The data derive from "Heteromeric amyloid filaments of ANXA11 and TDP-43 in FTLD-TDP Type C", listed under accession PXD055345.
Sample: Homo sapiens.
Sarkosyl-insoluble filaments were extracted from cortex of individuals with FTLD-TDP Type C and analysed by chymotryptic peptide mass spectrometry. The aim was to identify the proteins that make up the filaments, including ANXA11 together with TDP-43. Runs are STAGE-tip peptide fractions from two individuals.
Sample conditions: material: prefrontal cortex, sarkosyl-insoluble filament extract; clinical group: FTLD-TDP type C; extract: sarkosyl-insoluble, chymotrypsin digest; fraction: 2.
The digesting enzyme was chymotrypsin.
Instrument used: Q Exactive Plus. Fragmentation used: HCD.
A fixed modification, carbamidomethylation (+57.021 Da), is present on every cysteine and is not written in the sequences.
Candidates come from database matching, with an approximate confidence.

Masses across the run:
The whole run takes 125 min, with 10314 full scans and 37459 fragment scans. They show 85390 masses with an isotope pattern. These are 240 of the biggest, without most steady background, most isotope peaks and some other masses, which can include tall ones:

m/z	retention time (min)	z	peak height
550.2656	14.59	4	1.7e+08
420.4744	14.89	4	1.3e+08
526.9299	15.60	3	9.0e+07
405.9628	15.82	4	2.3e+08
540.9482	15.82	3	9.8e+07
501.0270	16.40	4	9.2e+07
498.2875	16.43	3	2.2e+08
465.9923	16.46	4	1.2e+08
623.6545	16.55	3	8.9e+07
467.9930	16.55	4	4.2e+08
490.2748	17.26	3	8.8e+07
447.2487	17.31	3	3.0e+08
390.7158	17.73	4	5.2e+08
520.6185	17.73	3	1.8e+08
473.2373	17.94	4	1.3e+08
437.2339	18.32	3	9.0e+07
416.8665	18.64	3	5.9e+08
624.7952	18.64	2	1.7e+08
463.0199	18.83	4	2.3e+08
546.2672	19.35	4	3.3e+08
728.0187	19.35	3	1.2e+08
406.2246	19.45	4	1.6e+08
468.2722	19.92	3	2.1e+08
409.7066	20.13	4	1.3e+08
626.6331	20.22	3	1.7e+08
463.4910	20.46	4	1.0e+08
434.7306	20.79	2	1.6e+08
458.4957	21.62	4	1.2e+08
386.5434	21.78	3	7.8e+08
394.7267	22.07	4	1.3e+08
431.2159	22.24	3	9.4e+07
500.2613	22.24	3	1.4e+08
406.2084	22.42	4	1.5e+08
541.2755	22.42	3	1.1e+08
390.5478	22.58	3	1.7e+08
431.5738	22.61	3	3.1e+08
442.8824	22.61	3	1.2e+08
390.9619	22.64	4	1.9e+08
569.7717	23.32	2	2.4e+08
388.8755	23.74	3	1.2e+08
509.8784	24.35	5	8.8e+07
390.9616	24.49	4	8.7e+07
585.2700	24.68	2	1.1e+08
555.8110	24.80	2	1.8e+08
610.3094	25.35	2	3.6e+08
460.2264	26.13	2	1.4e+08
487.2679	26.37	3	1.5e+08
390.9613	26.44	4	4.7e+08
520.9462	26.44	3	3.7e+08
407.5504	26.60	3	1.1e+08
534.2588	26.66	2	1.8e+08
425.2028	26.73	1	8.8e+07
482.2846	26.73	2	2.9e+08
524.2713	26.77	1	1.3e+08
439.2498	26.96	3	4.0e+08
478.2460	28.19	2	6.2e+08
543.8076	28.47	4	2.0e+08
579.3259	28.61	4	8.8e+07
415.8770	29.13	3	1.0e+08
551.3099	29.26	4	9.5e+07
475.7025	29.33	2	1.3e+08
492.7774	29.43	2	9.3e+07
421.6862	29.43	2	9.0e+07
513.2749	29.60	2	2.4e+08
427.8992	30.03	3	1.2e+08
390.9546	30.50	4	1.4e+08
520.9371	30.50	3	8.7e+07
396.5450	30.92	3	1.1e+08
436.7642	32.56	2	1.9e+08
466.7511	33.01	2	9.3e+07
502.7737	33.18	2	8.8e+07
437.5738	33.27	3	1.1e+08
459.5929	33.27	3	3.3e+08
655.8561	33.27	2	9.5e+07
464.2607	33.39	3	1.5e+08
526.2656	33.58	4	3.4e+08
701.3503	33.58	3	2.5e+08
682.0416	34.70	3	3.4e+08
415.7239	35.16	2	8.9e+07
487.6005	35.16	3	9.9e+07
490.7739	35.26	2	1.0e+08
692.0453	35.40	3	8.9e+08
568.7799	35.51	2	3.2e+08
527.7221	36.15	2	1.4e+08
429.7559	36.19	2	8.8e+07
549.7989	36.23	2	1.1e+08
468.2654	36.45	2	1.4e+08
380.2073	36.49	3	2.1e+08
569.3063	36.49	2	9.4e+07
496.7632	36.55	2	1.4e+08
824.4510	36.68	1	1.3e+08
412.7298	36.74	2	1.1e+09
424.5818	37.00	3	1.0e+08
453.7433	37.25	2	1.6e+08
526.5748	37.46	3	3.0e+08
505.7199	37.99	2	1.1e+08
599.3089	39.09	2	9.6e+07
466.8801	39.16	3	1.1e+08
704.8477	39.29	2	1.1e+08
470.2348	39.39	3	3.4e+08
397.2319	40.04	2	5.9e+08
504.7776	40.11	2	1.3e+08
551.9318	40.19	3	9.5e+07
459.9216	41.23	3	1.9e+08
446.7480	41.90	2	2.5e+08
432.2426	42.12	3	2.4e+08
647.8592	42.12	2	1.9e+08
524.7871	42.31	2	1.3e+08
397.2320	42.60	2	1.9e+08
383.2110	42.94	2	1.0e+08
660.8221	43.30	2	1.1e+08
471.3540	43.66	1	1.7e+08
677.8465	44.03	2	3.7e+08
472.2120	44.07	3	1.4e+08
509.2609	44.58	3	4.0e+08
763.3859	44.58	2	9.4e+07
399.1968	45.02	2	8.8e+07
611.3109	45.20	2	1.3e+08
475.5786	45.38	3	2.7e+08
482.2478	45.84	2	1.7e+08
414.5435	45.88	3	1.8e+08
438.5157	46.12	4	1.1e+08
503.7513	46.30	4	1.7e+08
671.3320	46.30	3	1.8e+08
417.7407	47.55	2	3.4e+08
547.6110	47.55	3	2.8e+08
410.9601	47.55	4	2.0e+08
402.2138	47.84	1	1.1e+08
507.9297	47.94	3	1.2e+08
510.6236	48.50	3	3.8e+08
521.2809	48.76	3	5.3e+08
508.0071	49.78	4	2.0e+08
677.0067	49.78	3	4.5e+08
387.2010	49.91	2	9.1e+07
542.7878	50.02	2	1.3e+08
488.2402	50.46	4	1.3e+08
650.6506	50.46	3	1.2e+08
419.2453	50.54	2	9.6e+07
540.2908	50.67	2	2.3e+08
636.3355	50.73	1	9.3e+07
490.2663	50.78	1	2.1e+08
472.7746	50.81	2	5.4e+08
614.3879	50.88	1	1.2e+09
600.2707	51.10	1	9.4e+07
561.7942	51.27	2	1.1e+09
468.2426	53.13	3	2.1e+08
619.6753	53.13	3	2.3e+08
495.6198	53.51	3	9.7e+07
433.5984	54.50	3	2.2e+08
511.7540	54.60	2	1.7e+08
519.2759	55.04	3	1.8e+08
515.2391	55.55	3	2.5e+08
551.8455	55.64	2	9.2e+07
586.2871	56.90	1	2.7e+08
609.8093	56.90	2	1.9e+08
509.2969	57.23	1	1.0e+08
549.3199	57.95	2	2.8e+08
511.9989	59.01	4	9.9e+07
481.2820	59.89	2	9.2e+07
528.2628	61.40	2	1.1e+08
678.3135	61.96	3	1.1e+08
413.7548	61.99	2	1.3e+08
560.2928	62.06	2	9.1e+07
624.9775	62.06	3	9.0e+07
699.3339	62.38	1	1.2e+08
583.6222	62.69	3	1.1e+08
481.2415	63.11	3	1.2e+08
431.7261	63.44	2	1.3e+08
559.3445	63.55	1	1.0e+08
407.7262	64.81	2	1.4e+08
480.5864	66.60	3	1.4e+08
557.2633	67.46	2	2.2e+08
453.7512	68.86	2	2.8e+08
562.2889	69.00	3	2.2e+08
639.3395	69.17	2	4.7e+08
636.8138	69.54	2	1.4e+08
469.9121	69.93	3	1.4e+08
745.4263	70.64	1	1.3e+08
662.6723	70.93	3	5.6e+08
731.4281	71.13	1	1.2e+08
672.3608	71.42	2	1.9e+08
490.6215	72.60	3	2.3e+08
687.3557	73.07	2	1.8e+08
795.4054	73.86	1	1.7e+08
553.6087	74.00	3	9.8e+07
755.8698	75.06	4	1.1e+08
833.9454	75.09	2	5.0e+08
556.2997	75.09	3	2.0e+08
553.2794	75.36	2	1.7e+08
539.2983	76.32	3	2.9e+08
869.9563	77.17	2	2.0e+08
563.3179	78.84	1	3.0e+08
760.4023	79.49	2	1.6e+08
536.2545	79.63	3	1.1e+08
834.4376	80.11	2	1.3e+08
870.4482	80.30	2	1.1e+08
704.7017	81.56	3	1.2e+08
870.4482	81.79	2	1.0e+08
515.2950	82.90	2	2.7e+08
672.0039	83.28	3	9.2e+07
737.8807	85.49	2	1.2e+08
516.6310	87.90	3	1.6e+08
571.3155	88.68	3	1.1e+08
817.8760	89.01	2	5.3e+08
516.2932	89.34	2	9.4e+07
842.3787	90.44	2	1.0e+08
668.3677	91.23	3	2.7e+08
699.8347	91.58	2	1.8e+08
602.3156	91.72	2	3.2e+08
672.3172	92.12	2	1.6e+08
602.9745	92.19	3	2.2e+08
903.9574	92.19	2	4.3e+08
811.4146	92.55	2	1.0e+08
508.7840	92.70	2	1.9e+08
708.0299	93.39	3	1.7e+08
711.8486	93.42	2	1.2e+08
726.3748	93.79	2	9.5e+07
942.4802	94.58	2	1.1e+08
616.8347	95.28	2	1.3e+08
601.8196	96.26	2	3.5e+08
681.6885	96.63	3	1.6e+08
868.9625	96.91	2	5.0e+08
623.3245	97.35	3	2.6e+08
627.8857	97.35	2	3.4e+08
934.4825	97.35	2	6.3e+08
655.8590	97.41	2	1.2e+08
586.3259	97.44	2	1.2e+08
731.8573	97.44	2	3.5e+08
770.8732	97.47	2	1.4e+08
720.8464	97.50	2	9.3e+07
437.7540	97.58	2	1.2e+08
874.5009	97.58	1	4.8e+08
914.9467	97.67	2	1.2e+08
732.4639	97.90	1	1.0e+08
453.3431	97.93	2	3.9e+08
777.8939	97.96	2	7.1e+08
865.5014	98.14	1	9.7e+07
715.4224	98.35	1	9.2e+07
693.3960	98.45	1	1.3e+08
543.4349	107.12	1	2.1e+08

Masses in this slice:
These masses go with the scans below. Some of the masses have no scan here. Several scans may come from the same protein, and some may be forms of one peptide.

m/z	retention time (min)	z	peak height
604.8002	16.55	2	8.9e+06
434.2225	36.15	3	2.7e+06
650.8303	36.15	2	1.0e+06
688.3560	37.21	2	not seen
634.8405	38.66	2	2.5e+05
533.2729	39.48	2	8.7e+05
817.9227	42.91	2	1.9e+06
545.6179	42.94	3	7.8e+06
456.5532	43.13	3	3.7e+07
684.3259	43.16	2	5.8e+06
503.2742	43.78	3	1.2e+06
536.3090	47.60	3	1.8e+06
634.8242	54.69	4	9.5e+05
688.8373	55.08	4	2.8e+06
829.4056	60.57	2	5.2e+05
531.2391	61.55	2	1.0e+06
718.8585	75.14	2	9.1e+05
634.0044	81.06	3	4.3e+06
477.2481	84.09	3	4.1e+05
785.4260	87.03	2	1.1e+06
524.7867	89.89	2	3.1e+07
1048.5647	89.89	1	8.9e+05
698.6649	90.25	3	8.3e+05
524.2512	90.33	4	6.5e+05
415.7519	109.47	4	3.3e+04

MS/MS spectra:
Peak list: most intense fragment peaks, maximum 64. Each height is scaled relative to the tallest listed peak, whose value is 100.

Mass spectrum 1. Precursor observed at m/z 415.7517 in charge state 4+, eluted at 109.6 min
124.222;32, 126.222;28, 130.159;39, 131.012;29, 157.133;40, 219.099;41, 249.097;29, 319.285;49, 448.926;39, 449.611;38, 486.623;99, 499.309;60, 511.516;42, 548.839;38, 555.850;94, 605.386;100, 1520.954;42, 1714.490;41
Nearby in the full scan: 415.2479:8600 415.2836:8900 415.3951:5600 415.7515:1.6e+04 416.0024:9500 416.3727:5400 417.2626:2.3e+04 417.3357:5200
Peak identities: none made
Likeliest peptide: not identified

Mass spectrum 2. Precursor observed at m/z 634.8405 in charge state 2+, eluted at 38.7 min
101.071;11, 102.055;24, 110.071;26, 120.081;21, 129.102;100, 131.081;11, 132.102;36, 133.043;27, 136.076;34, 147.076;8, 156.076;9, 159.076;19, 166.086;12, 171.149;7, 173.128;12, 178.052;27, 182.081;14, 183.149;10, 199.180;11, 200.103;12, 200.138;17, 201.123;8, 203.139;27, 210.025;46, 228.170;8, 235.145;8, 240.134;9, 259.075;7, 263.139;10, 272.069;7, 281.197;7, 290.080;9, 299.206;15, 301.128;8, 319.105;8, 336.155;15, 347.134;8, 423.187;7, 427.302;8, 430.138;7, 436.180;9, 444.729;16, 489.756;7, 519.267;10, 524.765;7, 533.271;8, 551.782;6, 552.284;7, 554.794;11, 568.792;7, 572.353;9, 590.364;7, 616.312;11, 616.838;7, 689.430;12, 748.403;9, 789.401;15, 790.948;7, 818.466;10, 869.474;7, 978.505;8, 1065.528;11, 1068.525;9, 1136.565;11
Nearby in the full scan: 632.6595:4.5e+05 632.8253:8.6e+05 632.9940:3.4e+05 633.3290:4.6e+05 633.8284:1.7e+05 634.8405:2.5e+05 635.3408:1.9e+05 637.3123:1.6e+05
Peak identities: 132.102 y1+ +L | 203.139 y2+ +A | 1068.525 y9+ | 200.138 b2+ +KA | 299.206 b3+ +V | 427.302 b4+ +K | 590.364 b5+ +Y | 689.430 b6+ +V | 818.466 b7+ +E | 978.505 b8+ +C | 489.756 b8++ | 1065.528 b9+ +S | 533.271 b9++ | 1136.565 b10+ +A | 568.792 b10++ | 281.197 b3-H2O+ | 572.353 b5-H2O+ | 524.765 b9-NH3++ | 319.105 int. CSA | 102.055 immonium E | 133.043 immonium C(cam) | 136.076 immonium Y
Likeliest peptide: KAVKYVECSAL selected as M+1 (0.99)

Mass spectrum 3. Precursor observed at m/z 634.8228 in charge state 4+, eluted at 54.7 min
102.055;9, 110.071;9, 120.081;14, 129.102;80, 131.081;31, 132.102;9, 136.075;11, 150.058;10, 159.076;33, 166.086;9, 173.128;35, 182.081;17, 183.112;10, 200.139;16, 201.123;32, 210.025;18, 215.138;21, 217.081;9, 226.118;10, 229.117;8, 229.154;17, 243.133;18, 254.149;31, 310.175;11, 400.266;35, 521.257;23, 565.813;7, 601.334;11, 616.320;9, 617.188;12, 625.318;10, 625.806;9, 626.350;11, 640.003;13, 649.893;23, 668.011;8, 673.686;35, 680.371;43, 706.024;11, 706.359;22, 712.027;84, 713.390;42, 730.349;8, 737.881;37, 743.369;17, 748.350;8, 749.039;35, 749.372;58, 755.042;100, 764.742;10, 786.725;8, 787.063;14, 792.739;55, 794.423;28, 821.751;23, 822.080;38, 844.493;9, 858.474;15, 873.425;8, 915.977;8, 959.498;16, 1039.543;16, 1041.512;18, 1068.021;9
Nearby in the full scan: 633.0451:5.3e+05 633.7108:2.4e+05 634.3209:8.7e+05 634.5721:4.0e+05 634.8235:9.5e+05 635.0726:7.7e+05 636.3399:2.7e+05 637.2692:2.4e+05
Peak identities: 132.102 y1+ +L | 400.266 y7++ | 565.813 y10++ +SED | 601.334 y11++ +A | 680.371 y13++ +GT | 737.881 y14++ +D | 794.423 y15++ +L | 858.474 y16++ +K | 915.977 y17++ +D | 959.498 y18++ +S | 640.003 y18+++ | 673.686 y19+++ +T | 712.027 y20+++ +D | 755.042 y21+++ +E | 792.739 y22+++ +L | 821.751 y23+++ +S | 159.076 b2+ +AS | 254.149 b3-H2O+ | 131.081 a2+ | 173.128 int. SL-CO | 183.112 int. SL-H2O | 200.139 int. AK | 201.123 int. SL | 215.138 int. LE-CO | 217.081 int. DT | 229.117 int. LD | 243.133 int. LE | 102.055 immonium E | 822.080 y23+++ isotope
Likeliest peptide: ASLEDTSDKLDGTASEDGRVRAKL selected as M+2 (0.99)

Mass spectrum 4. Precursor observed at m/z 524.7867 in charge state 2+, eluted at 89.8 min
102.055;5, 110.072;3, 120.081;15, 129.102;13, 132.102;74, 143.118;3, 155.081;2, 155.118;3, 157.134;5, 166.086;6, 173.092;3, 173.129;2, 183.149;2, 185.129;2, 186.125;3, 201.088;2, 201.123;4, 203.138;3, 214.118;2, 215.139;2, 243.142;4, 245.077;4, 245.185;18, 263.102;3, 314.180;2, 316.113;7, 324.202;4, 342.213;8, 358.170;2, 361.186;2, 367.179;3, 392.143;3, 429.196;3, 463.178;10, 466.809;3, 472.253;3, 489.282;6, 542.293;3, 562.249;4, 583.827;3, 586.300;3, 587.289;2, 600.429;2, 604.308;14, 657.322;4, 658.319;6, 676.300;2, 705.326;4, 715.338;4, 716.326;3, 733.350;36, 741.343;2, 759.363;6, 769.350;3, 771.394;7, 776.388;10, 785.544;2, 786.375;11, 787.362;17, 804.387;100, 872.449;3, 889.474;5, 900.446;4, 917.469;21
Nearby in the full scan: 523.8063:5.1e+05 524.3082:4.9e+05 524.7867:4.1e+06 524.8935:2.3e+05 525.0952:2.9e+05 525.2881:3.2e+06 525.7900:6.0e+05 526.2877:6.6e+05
Peak identities: 132.102 y1+ +L | 245.185 y2+ +I | 243.142 b2+ +KN | 342.213 b3+ +V | 489.282 b4+ +F | 604.308 b5+ +D | 733.350 b6+ +E | 367.179 b6++ | 804.387 b7+ +A | 917.469 b8+ +I | 324.202 b3-H2O+ | 472.253 b4-NH3+ | 586.300 b5-H2O+ | 715.338 b6-H2O+ | 716.326 b6-NH3+ | 358.170 b6-H2O++ | 786.375 b7-H2O+ | 787.362 b7-NH3+ | 900.446 b8-NH3+ | 776.388 a7+ | 889.474 a8+ | 157.134 int. AI-CO | 173.092 int. EA-CO | 185.129 int. AI | 186.125 int. NV-CO | 201.088 int. EA | 214.118 int. NV | 245.077 int. DE | 263.102 int. FD | 316.113 int. DEA | 361.186 int. NVF | 392.143 int. FDE | 429.196 int. DEAI | 463.178 int. FDEA | 102.055 immonium E | 120.081 immonium F
Likeliest peptide: KNVFDEAIL (0.99)

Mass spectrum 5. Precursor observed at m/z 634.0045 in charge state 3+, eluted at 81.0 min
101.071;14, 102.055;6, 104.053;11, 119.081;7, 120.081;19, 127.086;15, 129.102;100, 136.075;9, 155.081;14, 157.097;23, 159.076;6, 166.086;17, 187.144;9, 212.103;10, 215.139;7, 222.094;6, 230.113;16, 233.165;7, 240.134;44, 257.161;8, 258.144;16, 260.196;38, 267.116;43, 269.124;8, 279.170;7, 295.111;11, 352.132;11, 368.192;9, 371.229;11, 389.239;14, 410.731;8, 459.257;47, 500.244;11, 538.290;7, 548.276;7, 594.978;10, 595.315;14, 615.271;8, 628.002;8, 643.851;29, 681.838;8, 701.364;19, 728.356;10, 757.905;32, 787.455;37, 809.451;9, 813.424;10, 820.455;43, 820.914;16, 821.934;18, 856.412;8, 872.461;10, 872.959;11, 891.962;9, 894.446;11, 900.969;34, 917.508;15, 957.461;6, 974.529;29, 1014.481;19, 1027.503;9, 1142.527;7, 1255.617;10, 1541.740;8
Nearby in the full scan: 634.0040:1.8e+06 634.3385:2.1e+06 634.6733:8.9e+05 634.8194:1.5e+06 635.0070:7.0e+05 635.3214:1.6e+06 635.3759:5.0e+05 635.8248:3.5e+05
Peak identities: 260.196 y2+ +KL | 389.239 y3+ +E | 787.455 y7+ | 643.851 y11++ | 701.364 y12++ +D | 757.905 y13++ +I | 821.934 y14++ +Q | 872.461 y15++ +T | 900.969 y16++ +G | 157.097 b2+ +VG | 258.144 b3+ +T | 820.914 b15++ | 371.229 y3-H2O+ | 813.424 y14-NH3++ | 891.962 y16-H2O++ | 240.134 b3-H2O+ | 368.192 b4-H2O+ | 548.276 b10-H2O++ | 129.102 a2+ | 628.002 precursor-H2O+++ | 159.076 int. GT | 187.144 int. TI-CO | 212.103 int. TQ-H2O | 215.139 int. TI | 230.113 int. TQ | 500.244 int. DLRD | 101.071 immonium Q | 102.055 immonium E | 872.959 y15++ isotope
Likeliest peptide: VGTQIDLRDDPSTIEKL (0.99)

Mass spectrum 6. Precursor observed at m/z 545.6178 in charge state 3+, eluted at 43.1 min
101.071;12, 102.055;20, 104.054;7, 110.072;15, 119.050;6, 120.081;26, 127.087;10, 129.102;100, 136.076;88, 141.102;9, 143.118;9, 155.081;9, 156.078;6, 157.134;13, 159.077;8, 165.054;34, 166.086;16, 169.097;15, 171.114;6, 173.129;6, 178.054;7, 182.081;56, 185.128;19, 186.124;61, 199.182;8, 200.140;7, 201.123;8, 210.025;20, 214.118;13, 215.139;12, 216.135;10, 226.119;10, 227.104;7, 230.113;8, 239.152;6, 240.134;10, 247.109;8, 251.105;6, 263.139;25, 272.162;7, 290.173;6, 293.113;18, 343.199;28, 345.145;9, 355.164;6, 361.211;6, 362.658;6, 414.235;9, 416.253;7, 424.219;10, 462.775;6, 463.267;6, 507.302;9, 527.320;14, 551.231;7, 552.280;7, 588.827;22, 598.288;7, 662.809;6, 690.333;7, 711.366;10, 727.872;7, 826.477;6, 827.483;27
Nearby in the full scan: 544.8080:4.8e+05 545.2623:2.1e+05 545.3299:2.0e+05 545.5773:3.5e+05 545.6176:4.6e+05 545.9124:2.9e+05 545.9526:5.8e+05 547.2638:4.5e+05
Peak identities: 182.081 y1+ +Y | 424.219 y3+ +KN | 552.280 y4+ +Q | 711.366 y12++ | 214.118 b2+ +NV | 186.124 a2+ | 416.253 int. SKLS | 101.071 immonium Q | 102.055 immonium E | 136.076 immonium Y
Likeliest peptide: NVSKLSPEEVQKNY (0.90)

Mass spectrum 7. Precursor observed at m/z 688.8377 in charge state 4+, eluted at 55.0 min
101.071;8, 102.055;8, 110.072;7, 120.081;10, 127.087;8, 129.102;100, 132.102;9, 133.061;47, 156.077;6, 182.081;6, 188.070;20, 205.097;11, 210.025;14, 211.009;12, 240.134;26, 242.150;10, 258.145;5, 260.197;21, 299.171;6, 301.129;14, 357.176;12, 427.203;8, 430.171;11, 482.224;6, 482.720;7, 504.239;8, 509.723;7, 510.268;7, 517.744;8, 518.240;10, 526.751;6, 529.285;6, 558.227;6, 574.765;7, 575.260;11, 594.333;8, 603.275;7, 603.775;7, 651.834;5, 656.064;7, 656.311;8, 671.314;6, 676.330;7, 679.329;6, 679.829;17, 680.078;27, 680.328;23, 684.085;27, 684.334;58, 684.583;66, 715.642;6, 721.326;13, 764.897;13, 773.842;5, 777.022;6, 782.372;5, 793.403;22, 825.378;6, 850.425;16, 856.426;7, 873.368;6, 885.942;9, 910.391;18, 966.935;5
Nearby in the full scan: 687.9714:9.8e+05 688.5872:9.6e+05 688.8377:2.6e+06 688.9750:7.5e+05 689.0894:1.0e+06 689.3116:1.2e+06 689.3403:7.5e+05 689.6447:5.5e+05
Peak identities: 132.102 y1+ +L | 260.197 y2+ +K | 594.333 y10++ | 764.897 y13++ +PED | 510.268 y13+++ | 793.403 y14++ +G | 850.425 y15++ +N | 885.942 y16++ +A | 299.171 b3+ +QGI | 427.203 b7++ | 526.751 b9++ +QA | 482.224 b8-H2O++ | 482.720 b8-NH3++ | 517.744 b9-H2O++ | 518.240 b9-NH3++ | 574.765 b10-H2O++ | 575.260 b10-NH3++ | 603.275 b11-H2O++ | 603.775 b11-NH3++ | 773.842 b14-H2O++ | 101.071 a1+ | 684.085 precursor-H2O++++ | 684.334 precursor-NH3++++ | 102.055 immonium E | 110.072 immonium H | 684.583 precursor-NH3++++ isotope
Likeliest peptide: QGIKHECQANGPEDLNRACIAEKL selected as M+1 (0.90)

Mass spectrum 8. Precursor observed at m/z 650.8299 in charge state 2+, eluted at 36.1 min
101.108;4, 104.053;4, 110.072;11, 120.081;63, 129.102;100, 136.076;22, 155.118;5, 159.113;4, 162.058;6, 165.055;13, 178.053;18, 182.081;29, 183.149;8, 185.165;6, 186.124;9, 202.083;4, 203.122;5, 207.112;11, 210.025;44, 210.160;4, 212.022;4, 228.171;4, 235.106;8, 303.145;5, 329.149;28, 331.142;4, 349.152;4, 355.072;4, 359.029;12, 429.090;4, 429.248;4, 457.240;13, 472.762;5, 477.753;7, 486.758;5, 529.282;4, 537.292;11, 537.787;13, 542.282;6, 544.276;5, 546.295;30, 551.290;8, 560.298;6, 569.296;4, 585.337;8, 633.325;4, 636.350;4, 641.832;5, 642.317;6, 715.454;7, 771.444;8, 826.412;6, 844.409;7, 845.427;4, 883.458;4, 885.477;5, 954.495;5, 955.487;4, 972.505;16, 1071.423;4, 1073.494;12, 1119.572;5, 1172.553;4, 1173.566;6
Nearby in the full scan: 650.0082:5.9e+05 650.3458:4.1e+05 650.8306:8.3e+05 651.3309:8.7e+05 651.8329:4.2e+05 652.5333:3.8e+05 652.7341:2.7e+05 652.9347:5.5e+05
Peak identities: 182.081 y1+ +Y | 329.149 y2+ +F | 844.409 y8+ | 1073.494 y10+ +ND | 1172.553 y11+ +V | 228.171 b2+ +KV | 457.240 b4+ +ND | 585.337 b5+ +K | 771.444 b7+ +SV | 885.477 b9+ +GG | 972.505 b10+ +S | 486.758 b10++ | 1119.572 b11+ +F | 560.298 b11++ | 826.412 y8-H2O+ | 210.160 b2-H2O+ | 954.495 b10-H2O+ | 955.487 b10-NH3+ | 477.753 b10-H2O++ | 551.290 b11-H2O++ | 101.108 a1+ | 429.248 a4+ | 641.832 precursor-H2O++ | 642.317 precursor-NH3++ | 202.083 int. GGS | 207.112 int. SF-CO | 235.106 int. SF | 349.152 int. GGSF | 120.081 immonium F | 136.076 immonium Y
Likeliest peptide: KVNDKSVGGSFY (0.99)

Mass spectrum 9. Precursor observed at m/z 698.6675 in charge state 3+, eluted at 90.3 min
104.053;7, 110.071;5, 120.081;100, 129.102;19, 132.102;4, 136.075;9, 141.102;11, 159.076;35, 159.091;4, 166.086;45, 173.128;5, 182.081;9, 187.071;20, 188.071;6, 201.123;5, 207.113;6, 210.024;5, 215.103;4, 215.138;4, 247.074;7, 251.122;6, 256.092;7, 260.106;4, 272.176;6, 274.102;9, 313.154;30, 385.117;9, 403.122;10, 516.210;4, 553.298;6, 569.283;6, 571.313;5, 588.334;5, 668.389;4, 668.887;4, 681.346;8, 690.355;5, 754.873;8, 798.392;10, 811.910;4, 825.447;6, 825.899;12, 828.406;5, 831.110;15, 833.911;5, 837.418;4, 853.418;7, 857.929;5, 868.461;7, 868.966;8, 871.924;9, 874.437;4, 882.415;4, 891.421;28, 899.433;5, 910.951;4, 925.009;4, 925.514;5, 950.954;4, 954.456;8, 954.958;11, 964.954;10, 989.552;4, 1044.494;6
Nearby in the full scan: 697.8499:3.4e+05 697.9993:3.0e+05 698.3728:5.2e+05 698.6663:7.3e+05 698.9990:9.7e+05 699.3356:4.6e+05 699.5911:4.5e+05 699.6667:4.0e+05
Peak identities: 166.086 y1+ +F | 313.154 y2+ +F | 837.418 y13++ | 910.951 y14++ +F | 954.456 y15++ +S | 187.071 b2+ +DA | 274.102 b3+ +S | 825.899 b14++ | 891.421 b15++ +M | 964.954 b16++ +F | 828.406 y13-H2O++ | 256.092 b3-H2O+ | 882.415 b15-H2O++ | 159.076 a2+ | 104.053 immonium M | 120.081 immonium F | 954.958 y15++ isotope
Likeliest peptide: DASFETKESRKEELMFF (0.90)

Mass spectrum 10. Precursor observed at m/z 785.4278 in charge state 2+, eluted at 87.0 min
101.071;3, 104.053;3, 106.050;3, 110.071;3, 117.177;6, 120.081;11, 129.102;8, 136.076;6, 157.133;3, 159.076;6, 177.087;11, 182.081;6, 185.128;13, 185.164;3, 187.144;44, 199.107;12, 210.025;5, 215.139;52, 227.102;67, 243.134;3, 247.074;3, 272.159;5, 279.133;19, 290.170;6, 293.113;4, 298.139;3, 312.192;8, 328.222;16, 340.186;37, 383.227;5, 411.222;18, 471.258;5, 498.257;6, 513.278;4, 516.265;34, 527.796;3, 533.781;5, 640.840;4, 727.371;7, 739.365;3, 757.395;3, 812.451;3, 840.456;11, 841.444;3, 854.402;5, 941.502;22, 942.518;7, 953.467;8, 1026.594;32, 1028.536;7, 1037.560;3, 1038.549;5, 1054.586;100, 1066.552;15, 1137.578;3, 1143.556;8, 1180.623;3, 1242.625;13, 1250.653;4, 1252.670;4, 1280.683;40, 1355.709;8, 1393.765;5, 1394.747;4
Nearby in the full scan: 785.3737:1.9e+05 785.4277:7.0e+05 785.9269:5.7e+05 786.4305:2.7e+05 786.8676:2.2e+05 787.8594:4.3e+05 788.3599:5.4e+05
Peak identities: 106.050 y1+ +S | 177.087 y2+ +A | 290.170 y3+ +I | 516.265 y5+ +PE | 1028.536 y9+ | 1143.556 y10+ +D | 1242.625 y11+ +V | 1355.709 y12+ +I | 215.139 b2+ +TL | 328.222 b3+ +I | 812.451 b7+ | 941.502 b8+ +E | 471.258 b8++ | 1054.586 b9+ +I | 527.796 b9++ | 1280.683 b11+ +PE | 640.840 b11++ | 1393.765 b12+ +I | 159.076 y2-H2O+ | 272.159 y3-H2O+ | 498.257 y5-H2O+ | 1037.560 b9-NH3+ | 187.144 a2+ | 1026.594 a9+ | 157.133 int. IA-CO | 185.128 int. IA | 199.107 int. PE-CO | 227.102 int. PE | 243.134 int. EI | 340.186 int. EIP | 411.222 int. PEIA | 513.278 int. NREI
Likeliest peptide: TLIVDNREIPEIAS (0.99)

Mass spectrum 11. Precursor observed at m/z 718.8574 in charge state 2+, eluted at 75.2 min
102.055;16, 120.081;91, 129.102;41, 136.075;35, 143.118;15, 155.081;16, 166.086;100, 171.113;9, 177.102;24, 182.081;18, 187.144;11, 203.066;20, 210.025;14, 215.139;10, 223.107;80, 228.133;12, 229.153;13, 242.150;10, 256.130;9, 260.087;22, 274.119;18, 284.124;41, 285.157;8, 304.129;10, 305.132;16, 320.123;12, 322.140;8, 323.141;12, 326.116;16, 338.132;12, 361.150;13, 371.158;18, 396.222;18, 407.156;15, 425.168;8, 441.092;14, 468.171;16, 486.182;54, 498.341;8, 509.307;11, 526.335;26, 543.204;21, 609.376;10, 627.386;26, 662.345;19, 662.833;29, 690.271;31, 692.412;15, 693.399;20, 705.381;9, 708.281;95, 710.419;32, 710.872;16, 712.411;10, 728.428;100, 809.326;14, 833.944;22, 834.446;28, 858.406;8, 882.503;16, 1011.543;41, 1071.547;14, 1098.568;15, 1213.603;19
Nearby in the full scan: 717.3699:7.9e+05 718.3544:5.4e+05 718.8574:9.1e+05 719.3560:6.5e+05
Peak identities: 166.086 y1+ +F | 223.107 y2+ +G | 338.132 y3+ +D | 425.168 y4+ +S | 708.281 y7+ +PGE | 809.326 y8+ +T | 526.335 b5+ | 627.386 b6+ +T | 728.428 b7+ +T | 882.503 b9+ +PG | 1011.543 b10+ +E | 1098.568 b11+ +S | 1213.603 b12+ +D | 320.123 y3-H2O+ | 407.156 y4-H2O+ | 690.271 y7-H2O+ | 396.222 b4-NH3+ | 509.307 b5-NH3+ | 609.376 b6-H2O+ | 710.419 b7-H2O+ | 498.341 a5+ | 143.118 int. GL-CO | 155.081 int. PG | 171.113 int. GL | 187.144 int. LT-CO | 203.066 int. SD | 215.139 int. LT | 228.133 int. LN | 256.130 int. TPG | 260.087 int. SDG | 284.124 int. PGE | 285.157 int. GLN | 371.158 int. PGES | 486.182 int. PGESD | 543.204 int. PGESDG | 102.055 immonium E | 120.081 immonium F
Likeliest peptide: KGLNLTTPGESDGF selected as M+1 (0.99)

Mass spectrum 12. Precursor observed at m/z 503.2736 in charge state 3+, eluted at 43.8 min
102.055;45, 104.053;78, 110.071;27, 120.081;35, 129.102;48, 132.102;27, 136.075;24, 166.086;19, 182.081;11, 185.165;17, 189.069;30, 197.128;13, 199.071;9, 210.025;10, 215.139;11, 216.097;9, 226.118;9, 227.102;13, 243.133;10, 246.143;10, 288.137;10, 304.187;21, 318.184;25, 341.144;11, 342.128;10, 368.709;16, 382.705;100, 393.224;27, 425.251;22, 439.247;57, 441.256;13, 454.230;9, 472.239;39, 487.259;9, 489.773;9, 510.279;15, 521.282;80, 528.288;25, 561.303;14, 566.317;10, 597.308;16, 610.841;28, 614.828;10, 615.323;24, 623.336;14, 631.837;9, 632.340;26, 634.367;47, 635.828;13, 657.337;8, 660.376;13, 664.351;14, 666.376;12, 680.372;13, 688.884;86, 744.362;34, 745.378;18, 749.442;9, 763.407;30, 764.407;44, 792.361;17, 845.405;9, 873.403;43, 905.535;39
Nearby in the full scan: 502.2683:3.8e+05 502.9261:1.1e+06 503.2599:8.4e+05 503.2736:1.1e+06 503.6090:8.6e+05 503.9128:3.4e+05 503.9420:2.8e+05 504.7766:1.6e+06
Peak identities: none made
Likeliest peptide: no confident match
Several fragments fit a peptide of similar m/z: VRNASSEEIQRAF, 3+, precursor 502.93. Ions: 166.086 y1+ | 393.224 y3+ | 441.256 b4+ | 521.282 y4+ | 528.288 b5+ | 615.323 b6+ | 634.367 y5+ | 744.362 b7+ | 763.407 y6+ | 873.403 b8+

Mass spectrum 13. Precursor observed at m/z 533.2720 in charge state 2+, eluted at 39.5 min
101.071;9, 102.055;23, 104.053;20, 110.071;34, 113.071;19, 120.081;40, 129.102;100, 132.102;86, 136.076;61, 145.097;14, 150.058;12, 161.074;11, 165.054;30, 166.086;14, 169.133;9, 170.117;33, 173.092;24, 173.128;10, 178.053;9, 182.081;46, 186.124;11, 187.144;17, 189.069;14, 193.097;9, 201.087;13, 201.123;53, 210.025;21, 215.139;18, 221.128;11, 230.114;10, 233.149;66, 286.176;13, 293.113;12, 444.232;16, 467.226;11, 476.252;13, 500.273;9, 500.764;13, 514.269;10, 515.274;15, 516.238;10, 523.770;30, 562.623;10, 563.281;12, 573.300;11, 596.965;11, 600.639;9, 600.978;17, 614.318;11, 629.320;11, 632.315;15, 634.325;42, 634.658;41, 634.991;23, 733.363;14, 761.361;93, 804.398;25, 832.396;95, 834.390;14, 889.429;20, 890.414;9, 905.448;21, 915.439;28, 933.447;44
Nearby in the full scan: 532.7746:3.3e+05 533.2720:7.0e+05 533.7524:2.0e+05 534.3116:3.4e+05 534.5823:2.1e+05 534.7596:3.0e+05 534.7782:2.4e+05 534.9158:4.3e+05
Peak identities: none made
Likeliest peptide: none found

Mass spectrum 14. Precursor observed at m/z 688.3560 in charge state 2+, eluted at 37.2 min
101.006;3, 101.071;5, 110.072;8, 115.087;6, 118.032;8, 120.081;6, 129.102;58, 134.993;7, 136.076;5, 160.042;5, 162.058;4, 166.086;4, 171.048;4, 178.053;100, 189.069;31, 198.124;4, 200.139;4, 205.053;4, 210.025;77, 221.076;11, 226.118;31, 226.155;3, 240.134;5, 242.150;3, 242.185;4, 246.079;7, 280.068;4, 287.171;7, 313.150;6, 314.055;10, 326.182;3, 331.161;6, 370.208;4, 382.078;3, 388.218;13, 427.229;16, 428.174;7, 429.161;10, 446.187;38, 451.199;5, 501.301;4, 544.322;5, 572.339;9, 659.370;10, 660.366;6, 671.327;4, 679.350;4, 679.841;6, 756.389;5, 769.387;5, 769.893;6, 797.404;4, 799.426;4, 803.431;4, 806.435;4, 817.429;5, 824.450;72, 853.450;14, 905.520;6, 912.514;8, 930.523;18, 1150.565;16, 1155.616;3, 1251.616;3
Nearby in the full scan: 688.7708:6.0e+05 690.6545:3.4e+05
Peak identities: 221.076 y2+ +SD | 446.187 y4+ +PQ | 242.185 b2+ +LK | 659.370 b7+ | 930.523 b10+ +ASL | 428.174 y4-H2O+ | 429.161 y4-NH3+ | 799.426 b9-H2O+ | 912.514 b10-H2O+ | 679.350 precursor-H2O++ | 679.841 precursor-NH3++ | 101.071 immonium Q
Likeliest peptide: LKSSGSVASLPQSD (0.90)

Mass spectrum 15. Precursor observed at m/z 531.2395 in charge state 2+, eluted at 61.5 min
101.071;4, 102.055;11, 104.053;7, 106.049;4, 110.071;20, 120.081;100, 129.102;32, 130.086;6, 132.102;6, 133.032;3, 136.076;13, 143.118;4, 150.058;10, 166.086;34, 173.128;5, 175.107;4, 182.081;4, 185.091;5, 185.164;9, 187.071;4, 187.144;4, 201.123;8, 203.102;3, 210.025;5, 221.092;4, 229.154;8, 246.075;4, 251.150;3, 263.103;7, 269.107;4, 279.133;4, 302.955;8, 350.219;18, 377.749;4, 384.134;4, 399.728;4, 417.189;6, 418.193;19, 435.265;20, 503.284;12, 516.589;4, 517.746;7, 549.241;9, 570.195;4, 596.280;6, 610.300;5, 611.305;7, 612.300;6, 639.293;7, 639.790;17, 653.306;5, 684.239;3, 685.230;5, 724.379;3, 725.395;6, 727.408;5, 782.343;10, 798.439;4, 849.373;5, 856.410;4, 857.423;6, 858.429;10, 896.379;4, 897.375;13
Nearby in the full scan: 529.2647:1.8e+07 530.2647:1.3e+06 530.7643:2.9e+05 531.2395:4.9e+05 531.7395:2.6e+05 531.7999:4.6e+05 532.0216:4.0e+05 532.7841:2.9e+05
Peak identities: 166.086 y1+ +F | 350.219 b3+ +VLH | 596.280 b5+ +MD | 653.306 b6+ +G | 782.343 b7+ +E | 896.379 b8+ +N | 263.103 y2-NH3+ | 185.164 a2+ | 384.134 int. HMD | 102.055 immonium E | 104.053 immonium M | 110.071 immonium H | 120.081 immonium F
Likeliest peptide: VLHMDGENF (0.99)

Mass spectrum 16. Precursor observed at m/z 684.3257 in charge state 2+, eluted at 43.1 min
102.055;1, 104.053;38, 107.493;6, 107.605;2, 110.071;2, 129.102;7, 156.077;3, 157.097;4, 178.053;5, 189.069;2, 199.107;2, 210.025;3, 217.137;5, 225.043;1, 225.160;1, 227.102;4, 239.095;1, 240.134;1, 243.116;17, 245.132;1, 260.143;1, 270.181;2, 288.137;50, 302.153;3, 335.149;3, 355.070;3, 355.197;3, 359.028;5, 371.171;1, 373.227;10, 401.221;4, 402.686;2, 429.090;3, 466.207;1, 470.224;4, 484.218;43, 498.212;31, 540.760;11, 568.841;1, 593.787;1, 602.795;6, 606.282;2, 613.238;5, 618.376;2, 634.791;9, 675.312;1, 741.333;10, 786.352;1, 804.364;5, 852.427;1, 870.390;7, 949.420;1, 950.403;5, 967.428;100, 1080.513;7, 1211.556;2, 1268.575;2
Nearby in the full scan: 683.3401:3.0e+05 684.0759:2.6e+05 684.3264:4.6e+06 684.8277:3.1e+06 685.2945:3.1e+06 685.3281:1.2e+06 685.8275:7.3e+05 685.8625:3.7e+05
Peak identities: 498.212 y3+ +CRY | 613.238 y4+ +D | 741.333 y5+ +K | 371.171 y5++ | 967.428 y7+ +PE | 484.218 y7++ | 1080.513 y8+ +L | 540.760 y8++ | 1211.556 y9+ +M | 606.282 y9++ | 1268.575 y10+ +G | 634.791 y10++ | 157.097 b2+ +VG | 288.137 b3+ +M | 401.221 b4+ +L | 593.787 b10++ | 949.420 y7-H2O+ | 950.403 y7-NH3+ | 852.427 b8-H2O+ | 129.102 a2+ | 260.143 a3+ | 373.227 a4+ | 189.069 int. GM | 199.107 int. PE-CO | 217.137 int. ML-CO | 227.102 int. PE | 245.132 int. ML | 302.153 int. GML | 355.197 int. PEK | 470.224 int. PEKD | 786.352 int. PEKDCR | 102.055 immonium E | 104.053 immonium M
Likeliest peptide: VGMLPEKDCRY (0.99)

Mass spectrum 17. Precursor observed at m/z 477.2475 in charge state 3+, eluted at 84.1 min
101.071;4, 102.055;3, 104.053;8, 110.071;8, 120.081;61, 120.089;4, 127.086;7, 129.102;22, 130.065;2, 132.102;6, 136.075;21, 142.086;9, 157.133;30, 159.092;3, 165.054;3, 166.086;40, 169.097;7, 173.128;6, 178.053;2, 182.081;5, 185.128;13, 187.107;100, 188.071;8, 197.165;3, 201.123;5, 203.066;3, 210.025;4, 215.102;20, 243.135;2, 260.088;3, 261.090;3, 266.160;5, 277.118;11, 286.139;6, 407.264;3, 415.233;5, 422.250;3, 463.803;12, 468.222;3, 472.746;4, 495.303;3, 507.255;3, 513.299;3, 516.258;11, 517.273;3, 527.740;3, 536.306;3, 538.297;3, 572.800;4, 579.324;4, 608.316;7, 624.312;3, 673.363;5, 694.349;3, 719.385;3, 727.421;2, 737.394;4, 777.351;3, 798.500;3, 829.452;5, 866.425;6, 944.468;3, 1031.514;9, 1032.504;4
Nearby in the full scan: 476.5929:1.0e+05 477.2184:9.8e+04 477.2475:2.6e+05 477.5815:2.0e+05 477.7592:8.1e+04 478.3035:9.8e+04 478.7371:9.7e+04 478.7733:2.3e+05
Peak identities: 166.086 y1+ +F | 536.306 y4+ +KIE | 673.363 y5+ +H | 829.452 y7+ +GV | 415.233 y7++ | 944.468 y8+ +D | 472.746 y8++ | 1031.514 y9+ +S | 516.258 y9++ | 572.800 y10++ +L | 608.316 y11++ +A | 215.102 b2+ +DV | 286.139 b3+ +A | 277.118 y2-H2O+ | 507.255 y9-H2O++ | 624.312 b12-NH3++ | 187.107 a2+ | 157.133 int. AL-CO | 173.128 int. LS-CO | 185.128 int. AL | 201.123 int. LS | 203.066 int. SD | 243.135 int. IE | 260.088 int. SDG | 266.160 int. HK | 422.250 int. GVHK | 102.055 immonium E | 110.071 immonium H | 120.081 immonium F
Likeliest peptide: DVALSDGVHKIEF (0.99)

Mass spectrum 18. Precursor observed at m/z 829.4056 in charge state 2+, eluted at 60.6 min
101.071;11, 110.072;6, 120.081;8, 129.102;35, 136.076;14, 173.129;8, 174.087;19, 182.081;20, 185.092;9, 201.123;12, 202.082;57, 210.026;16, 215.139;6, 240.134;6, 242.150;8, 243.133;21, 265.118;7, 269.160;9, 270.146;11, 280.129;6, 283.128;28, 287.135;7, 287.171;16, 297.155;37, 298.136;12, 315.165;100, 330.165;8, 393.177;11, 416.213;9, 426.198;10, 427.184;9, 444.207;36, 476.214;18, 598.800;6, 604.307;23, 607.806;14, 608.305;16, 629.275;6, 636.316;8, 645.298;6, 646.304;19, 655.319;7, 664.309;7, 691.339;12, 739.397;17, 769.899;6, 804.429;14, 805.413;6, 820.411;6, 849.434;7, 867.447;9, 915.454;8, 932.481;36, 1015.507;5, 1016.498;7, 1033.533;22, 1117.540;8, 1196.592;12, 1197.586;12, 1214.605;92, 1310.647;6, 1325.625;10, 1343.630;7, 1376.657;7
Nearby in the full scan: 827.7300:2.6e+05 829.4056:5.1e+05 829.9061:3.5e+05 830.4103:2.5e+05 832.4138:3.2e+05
Peak identities: 182.081 y1+ +Y | 283.128 y2+ +T | 739.397 y6+ | 867.447 y7+ +Q | 1117.540 y9+ +SY | 1214.605 y10+ +P | 607.806 y10++ | 1343.630 y11+ +E | 202.082 b2+ +NS | 315.165 b3+ +L | 444.207 b4+ +E | 265.118 y2-H2O+ | 393.177 y3-H2O+ | 849.434 y7-H2O+ | 1196.592 y10-H2O+ | 1197.586 y10-NH3+ | 598.800 y10-H2O++ | 1325.625 y11-H2O+ | 297.155 b3-H2O+ | 298.136 b3-NH3+ | 426.198 b4-H2O+ | 427.184 b4-NH3+ | 174.087 a2+ | 287.171 a3+ | 416.213 a4+ | 173.129 int. SL-CO | 185.092 int. PS | 201.123 int. SL | 215.139 int. LE-CO | 242.150 int. LQ | 243.133 int. LE | 330.165 int. SLE | 476.214 int. PSYQ | 604.307 int. PSYQK | 691.339 int. PSYQKS | 101.071 immonium Q | 136.076 immonium Y | 608.305 y10++ isotope
Likeliest peptide: NSLEPSYQKSLQTY (0.99)

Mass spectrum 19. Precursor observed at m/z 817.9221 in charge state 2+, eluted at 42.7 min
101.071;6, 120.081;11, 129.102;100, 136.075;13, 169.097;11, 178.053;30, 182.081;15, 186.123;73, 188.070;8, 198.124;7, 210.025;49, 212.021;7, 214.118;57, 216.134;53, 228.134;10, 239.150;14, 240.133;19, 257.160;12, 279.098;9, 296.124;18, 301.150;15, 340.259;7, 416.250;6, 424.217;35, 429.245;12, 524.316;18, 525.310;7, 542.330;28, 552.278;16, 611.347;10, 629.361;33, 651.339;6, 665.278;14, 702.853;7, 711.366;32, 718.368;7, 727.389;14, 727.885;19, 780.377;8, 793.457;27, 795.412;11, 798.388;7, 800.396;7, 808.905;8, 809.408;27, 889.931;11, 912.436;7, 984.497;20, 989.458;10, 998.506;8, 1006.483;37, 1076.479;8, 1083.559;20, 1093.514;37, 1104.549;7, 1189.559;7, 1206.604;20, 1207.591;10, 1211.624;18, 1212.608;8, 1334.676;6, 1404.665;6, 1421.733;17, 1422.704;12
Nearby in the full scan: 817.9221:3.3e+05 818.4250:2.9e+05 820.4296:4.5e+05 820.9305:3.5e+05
Same neutral mass as scan 6, at another charge and at about the same time. Recurring here: that scan's b2+, y1+, y3+, y4+ and y12++.
Peak identities: 182.081 y1+ +Y | 296.124 y2+ +N | 424.217 y3+ +K | 552.278 y4+ +Q | 651.339 y5+ +V | 1006.483 y8+ +PEE | 1093.514 y9+ +S | 1206.604 y10+ +L | 1421.733 y12+ +SK | 711.366 y12++ | 214.118 b2+ +NV | 301.150 b3+ +S | 429.245 b4+ +K | 542.330 b5+ +L | 629.361 b6+ +S | 984.497 b9+ +PEE | 1083.559 b10+ +V | 1211.624 b11+ +Q | 727.389 b13++ +KN | 279.098 y2-NH3+ | 989.458 y8-NH3+ | 1076.479 y9-NH3+ | 1189.559 y10-NH3+ | 702.853 y12-NH3++ | 524.316 b5-H2O+ | 611.347 b6-H2O+ | 186.123 a2+ | 809.408 precursor-NH3++ | 198.124 int. SK-H2O | 216.134 int. SK | 228.134 int. VQ | 257.160 int. QK | 416.250 int. SKLS | 101.071 immonium Q | 136.075 immonium Y | 727.885 b13++ isotope
Likeliest peptide: NVSKLSPEEVQKNY (0.99)

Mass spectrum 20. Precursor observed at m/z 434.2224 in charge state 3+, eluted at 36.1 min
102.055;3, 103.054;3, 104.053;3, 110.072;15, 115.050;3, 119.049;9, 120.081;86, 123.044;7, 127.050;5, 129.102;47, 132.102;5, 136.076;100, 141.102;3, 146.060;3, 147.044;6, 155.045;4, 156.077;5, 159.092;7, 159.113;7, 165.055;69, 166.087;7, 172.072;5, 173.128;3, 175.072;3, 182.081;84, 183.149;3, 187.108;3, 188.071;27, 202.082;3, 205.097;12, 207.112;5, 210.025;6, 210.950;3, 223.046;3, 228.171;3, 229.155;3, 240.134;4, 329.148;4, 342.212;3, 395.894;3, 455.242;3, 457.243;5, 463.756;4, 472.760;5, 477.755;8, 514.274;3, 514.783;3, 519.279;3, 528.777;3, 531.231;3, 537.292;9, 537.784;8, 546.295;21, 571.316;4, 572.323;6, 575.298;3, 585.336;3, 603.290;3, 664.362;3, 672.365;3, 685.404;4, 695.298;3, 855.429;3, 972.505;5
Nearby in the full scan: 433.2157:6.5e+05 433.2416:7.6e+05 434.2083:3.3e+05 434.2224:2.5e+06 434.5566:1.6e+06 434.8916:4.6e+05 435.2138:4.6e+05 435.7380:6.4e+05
The same neutral mass as scan 8, in a different charge state and at about the same time. Recurring here: that scan's b2+, b4+, b5+, b10+, y1+ and y2+.
Peak identities: 182.081 y1+ +Y | 329.148 y2+ +F | 228.171 b2+ +KV | 342.212 b3+ +N | 457.243 b4+ +D | 585.336 b5+ +K | 672.365 b6+ +S | 972.505 b10+ | 477.755 b10-H2O++ | 115.050 int. GG | 159.113 int. SV-CO | 187.108 int. SV | 202.082 int. GGS | 120.081 immonium F | 136.076 immonium Y
Likeliest peptide: KVNDKSVGGSFY (0.99)

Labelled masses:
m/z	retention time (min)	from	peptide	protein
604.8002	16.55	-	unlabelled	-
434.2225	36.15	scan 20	KVNDKSVGGSFY	CORO7 (or a close relative)
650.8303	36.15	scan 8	KVNDKSVGGSFY	CORO7 (or a close relative)
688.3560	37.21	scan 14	LKSSGSVASLPQSD	CLASP2
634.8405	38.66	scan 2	KAVKYVECSAL selected as M+1	CDC42
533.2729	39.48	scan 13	unlabelled	-
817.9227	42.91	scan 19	NVSKLSPEEVQKNY	CORO7 (or a close relative)
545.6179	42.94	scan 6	NVSKLSPEEVQKNY	CORO7 (or a close relative)
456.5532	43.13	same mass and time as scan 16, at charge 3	VGMLPEKDCRY	DSTN
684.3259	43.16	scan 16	VGMLPEKDCRY	DSTN
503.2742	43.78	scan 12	unlabelled	-
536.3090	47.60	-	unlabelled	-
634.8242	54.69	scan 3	ASLEDTSDKLDGTASEDGRVRAKL selected as M+2	CLASP2
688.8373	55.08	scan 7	QGIKHECQANGPEDLNRACIAEKL selected as M+1	DSTN
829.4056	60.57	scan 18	NSLEPSYQKSLQTY	CLASP2
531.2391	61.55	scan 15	VLHMDGENF	FAIM
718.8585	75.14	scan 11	KGLNLTTPGESDGF selected as M+1	CORO7 (or a close relative)
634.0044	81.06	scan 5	VGTQIDLRDDPSTIEKL	CDC42
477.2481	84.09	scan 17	DVALSDGVHKIEF	FAIM
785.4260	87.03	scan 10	TLIVDNREIPEIAS	FAIM
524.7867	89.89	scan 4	KNVFDEAIL	CDC42
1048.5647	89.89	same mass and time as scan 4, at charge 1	KNVFDEAIL	CDC42
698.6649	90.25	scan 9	DASFETKESRKEELMFF	DSTN
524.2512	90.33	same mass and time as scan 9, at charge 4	DASFETKESRKEELMFF	DSTN
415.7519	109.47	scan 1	unlabelled	-

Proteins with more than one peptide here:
- Scans 2, 4 and 5: 3 peptides of Cell division control protein 42 homolog (CDC42, P60953). These scans cover residues 113-129, 150-160 and 166-174 of its 191 residues.
- Scans 3, 14 and 18: 3 peptides of CLIP-associating protein 2 (CLASP2, O75122). These scans cover residues 294-321 and 406-429 of its 1294 residues.
- Scans 6, 8, 11, 19 and 20: 3 peptides of Isoform 3 of Coronin-7 (CORO7, P57737-3). These scans cover residues 491-504, 987-1000 and 1005-1016 of its 1048 residues. Each could also come from a close relative.
- Scans 7, 9 and 16: 3 peptides of Destrin (DSTN, P60981). These scans cover residues 72-82, 86-102 and 129-152 of its 165 residues.
- Scans 10, 15 and 17: 3 peptides of Fas apoptotic inhibitory molecule 1 (FAIM, Q9NVQ4). These scans cover residues 9-21, 101-109 and 166-179 of its 179 residues.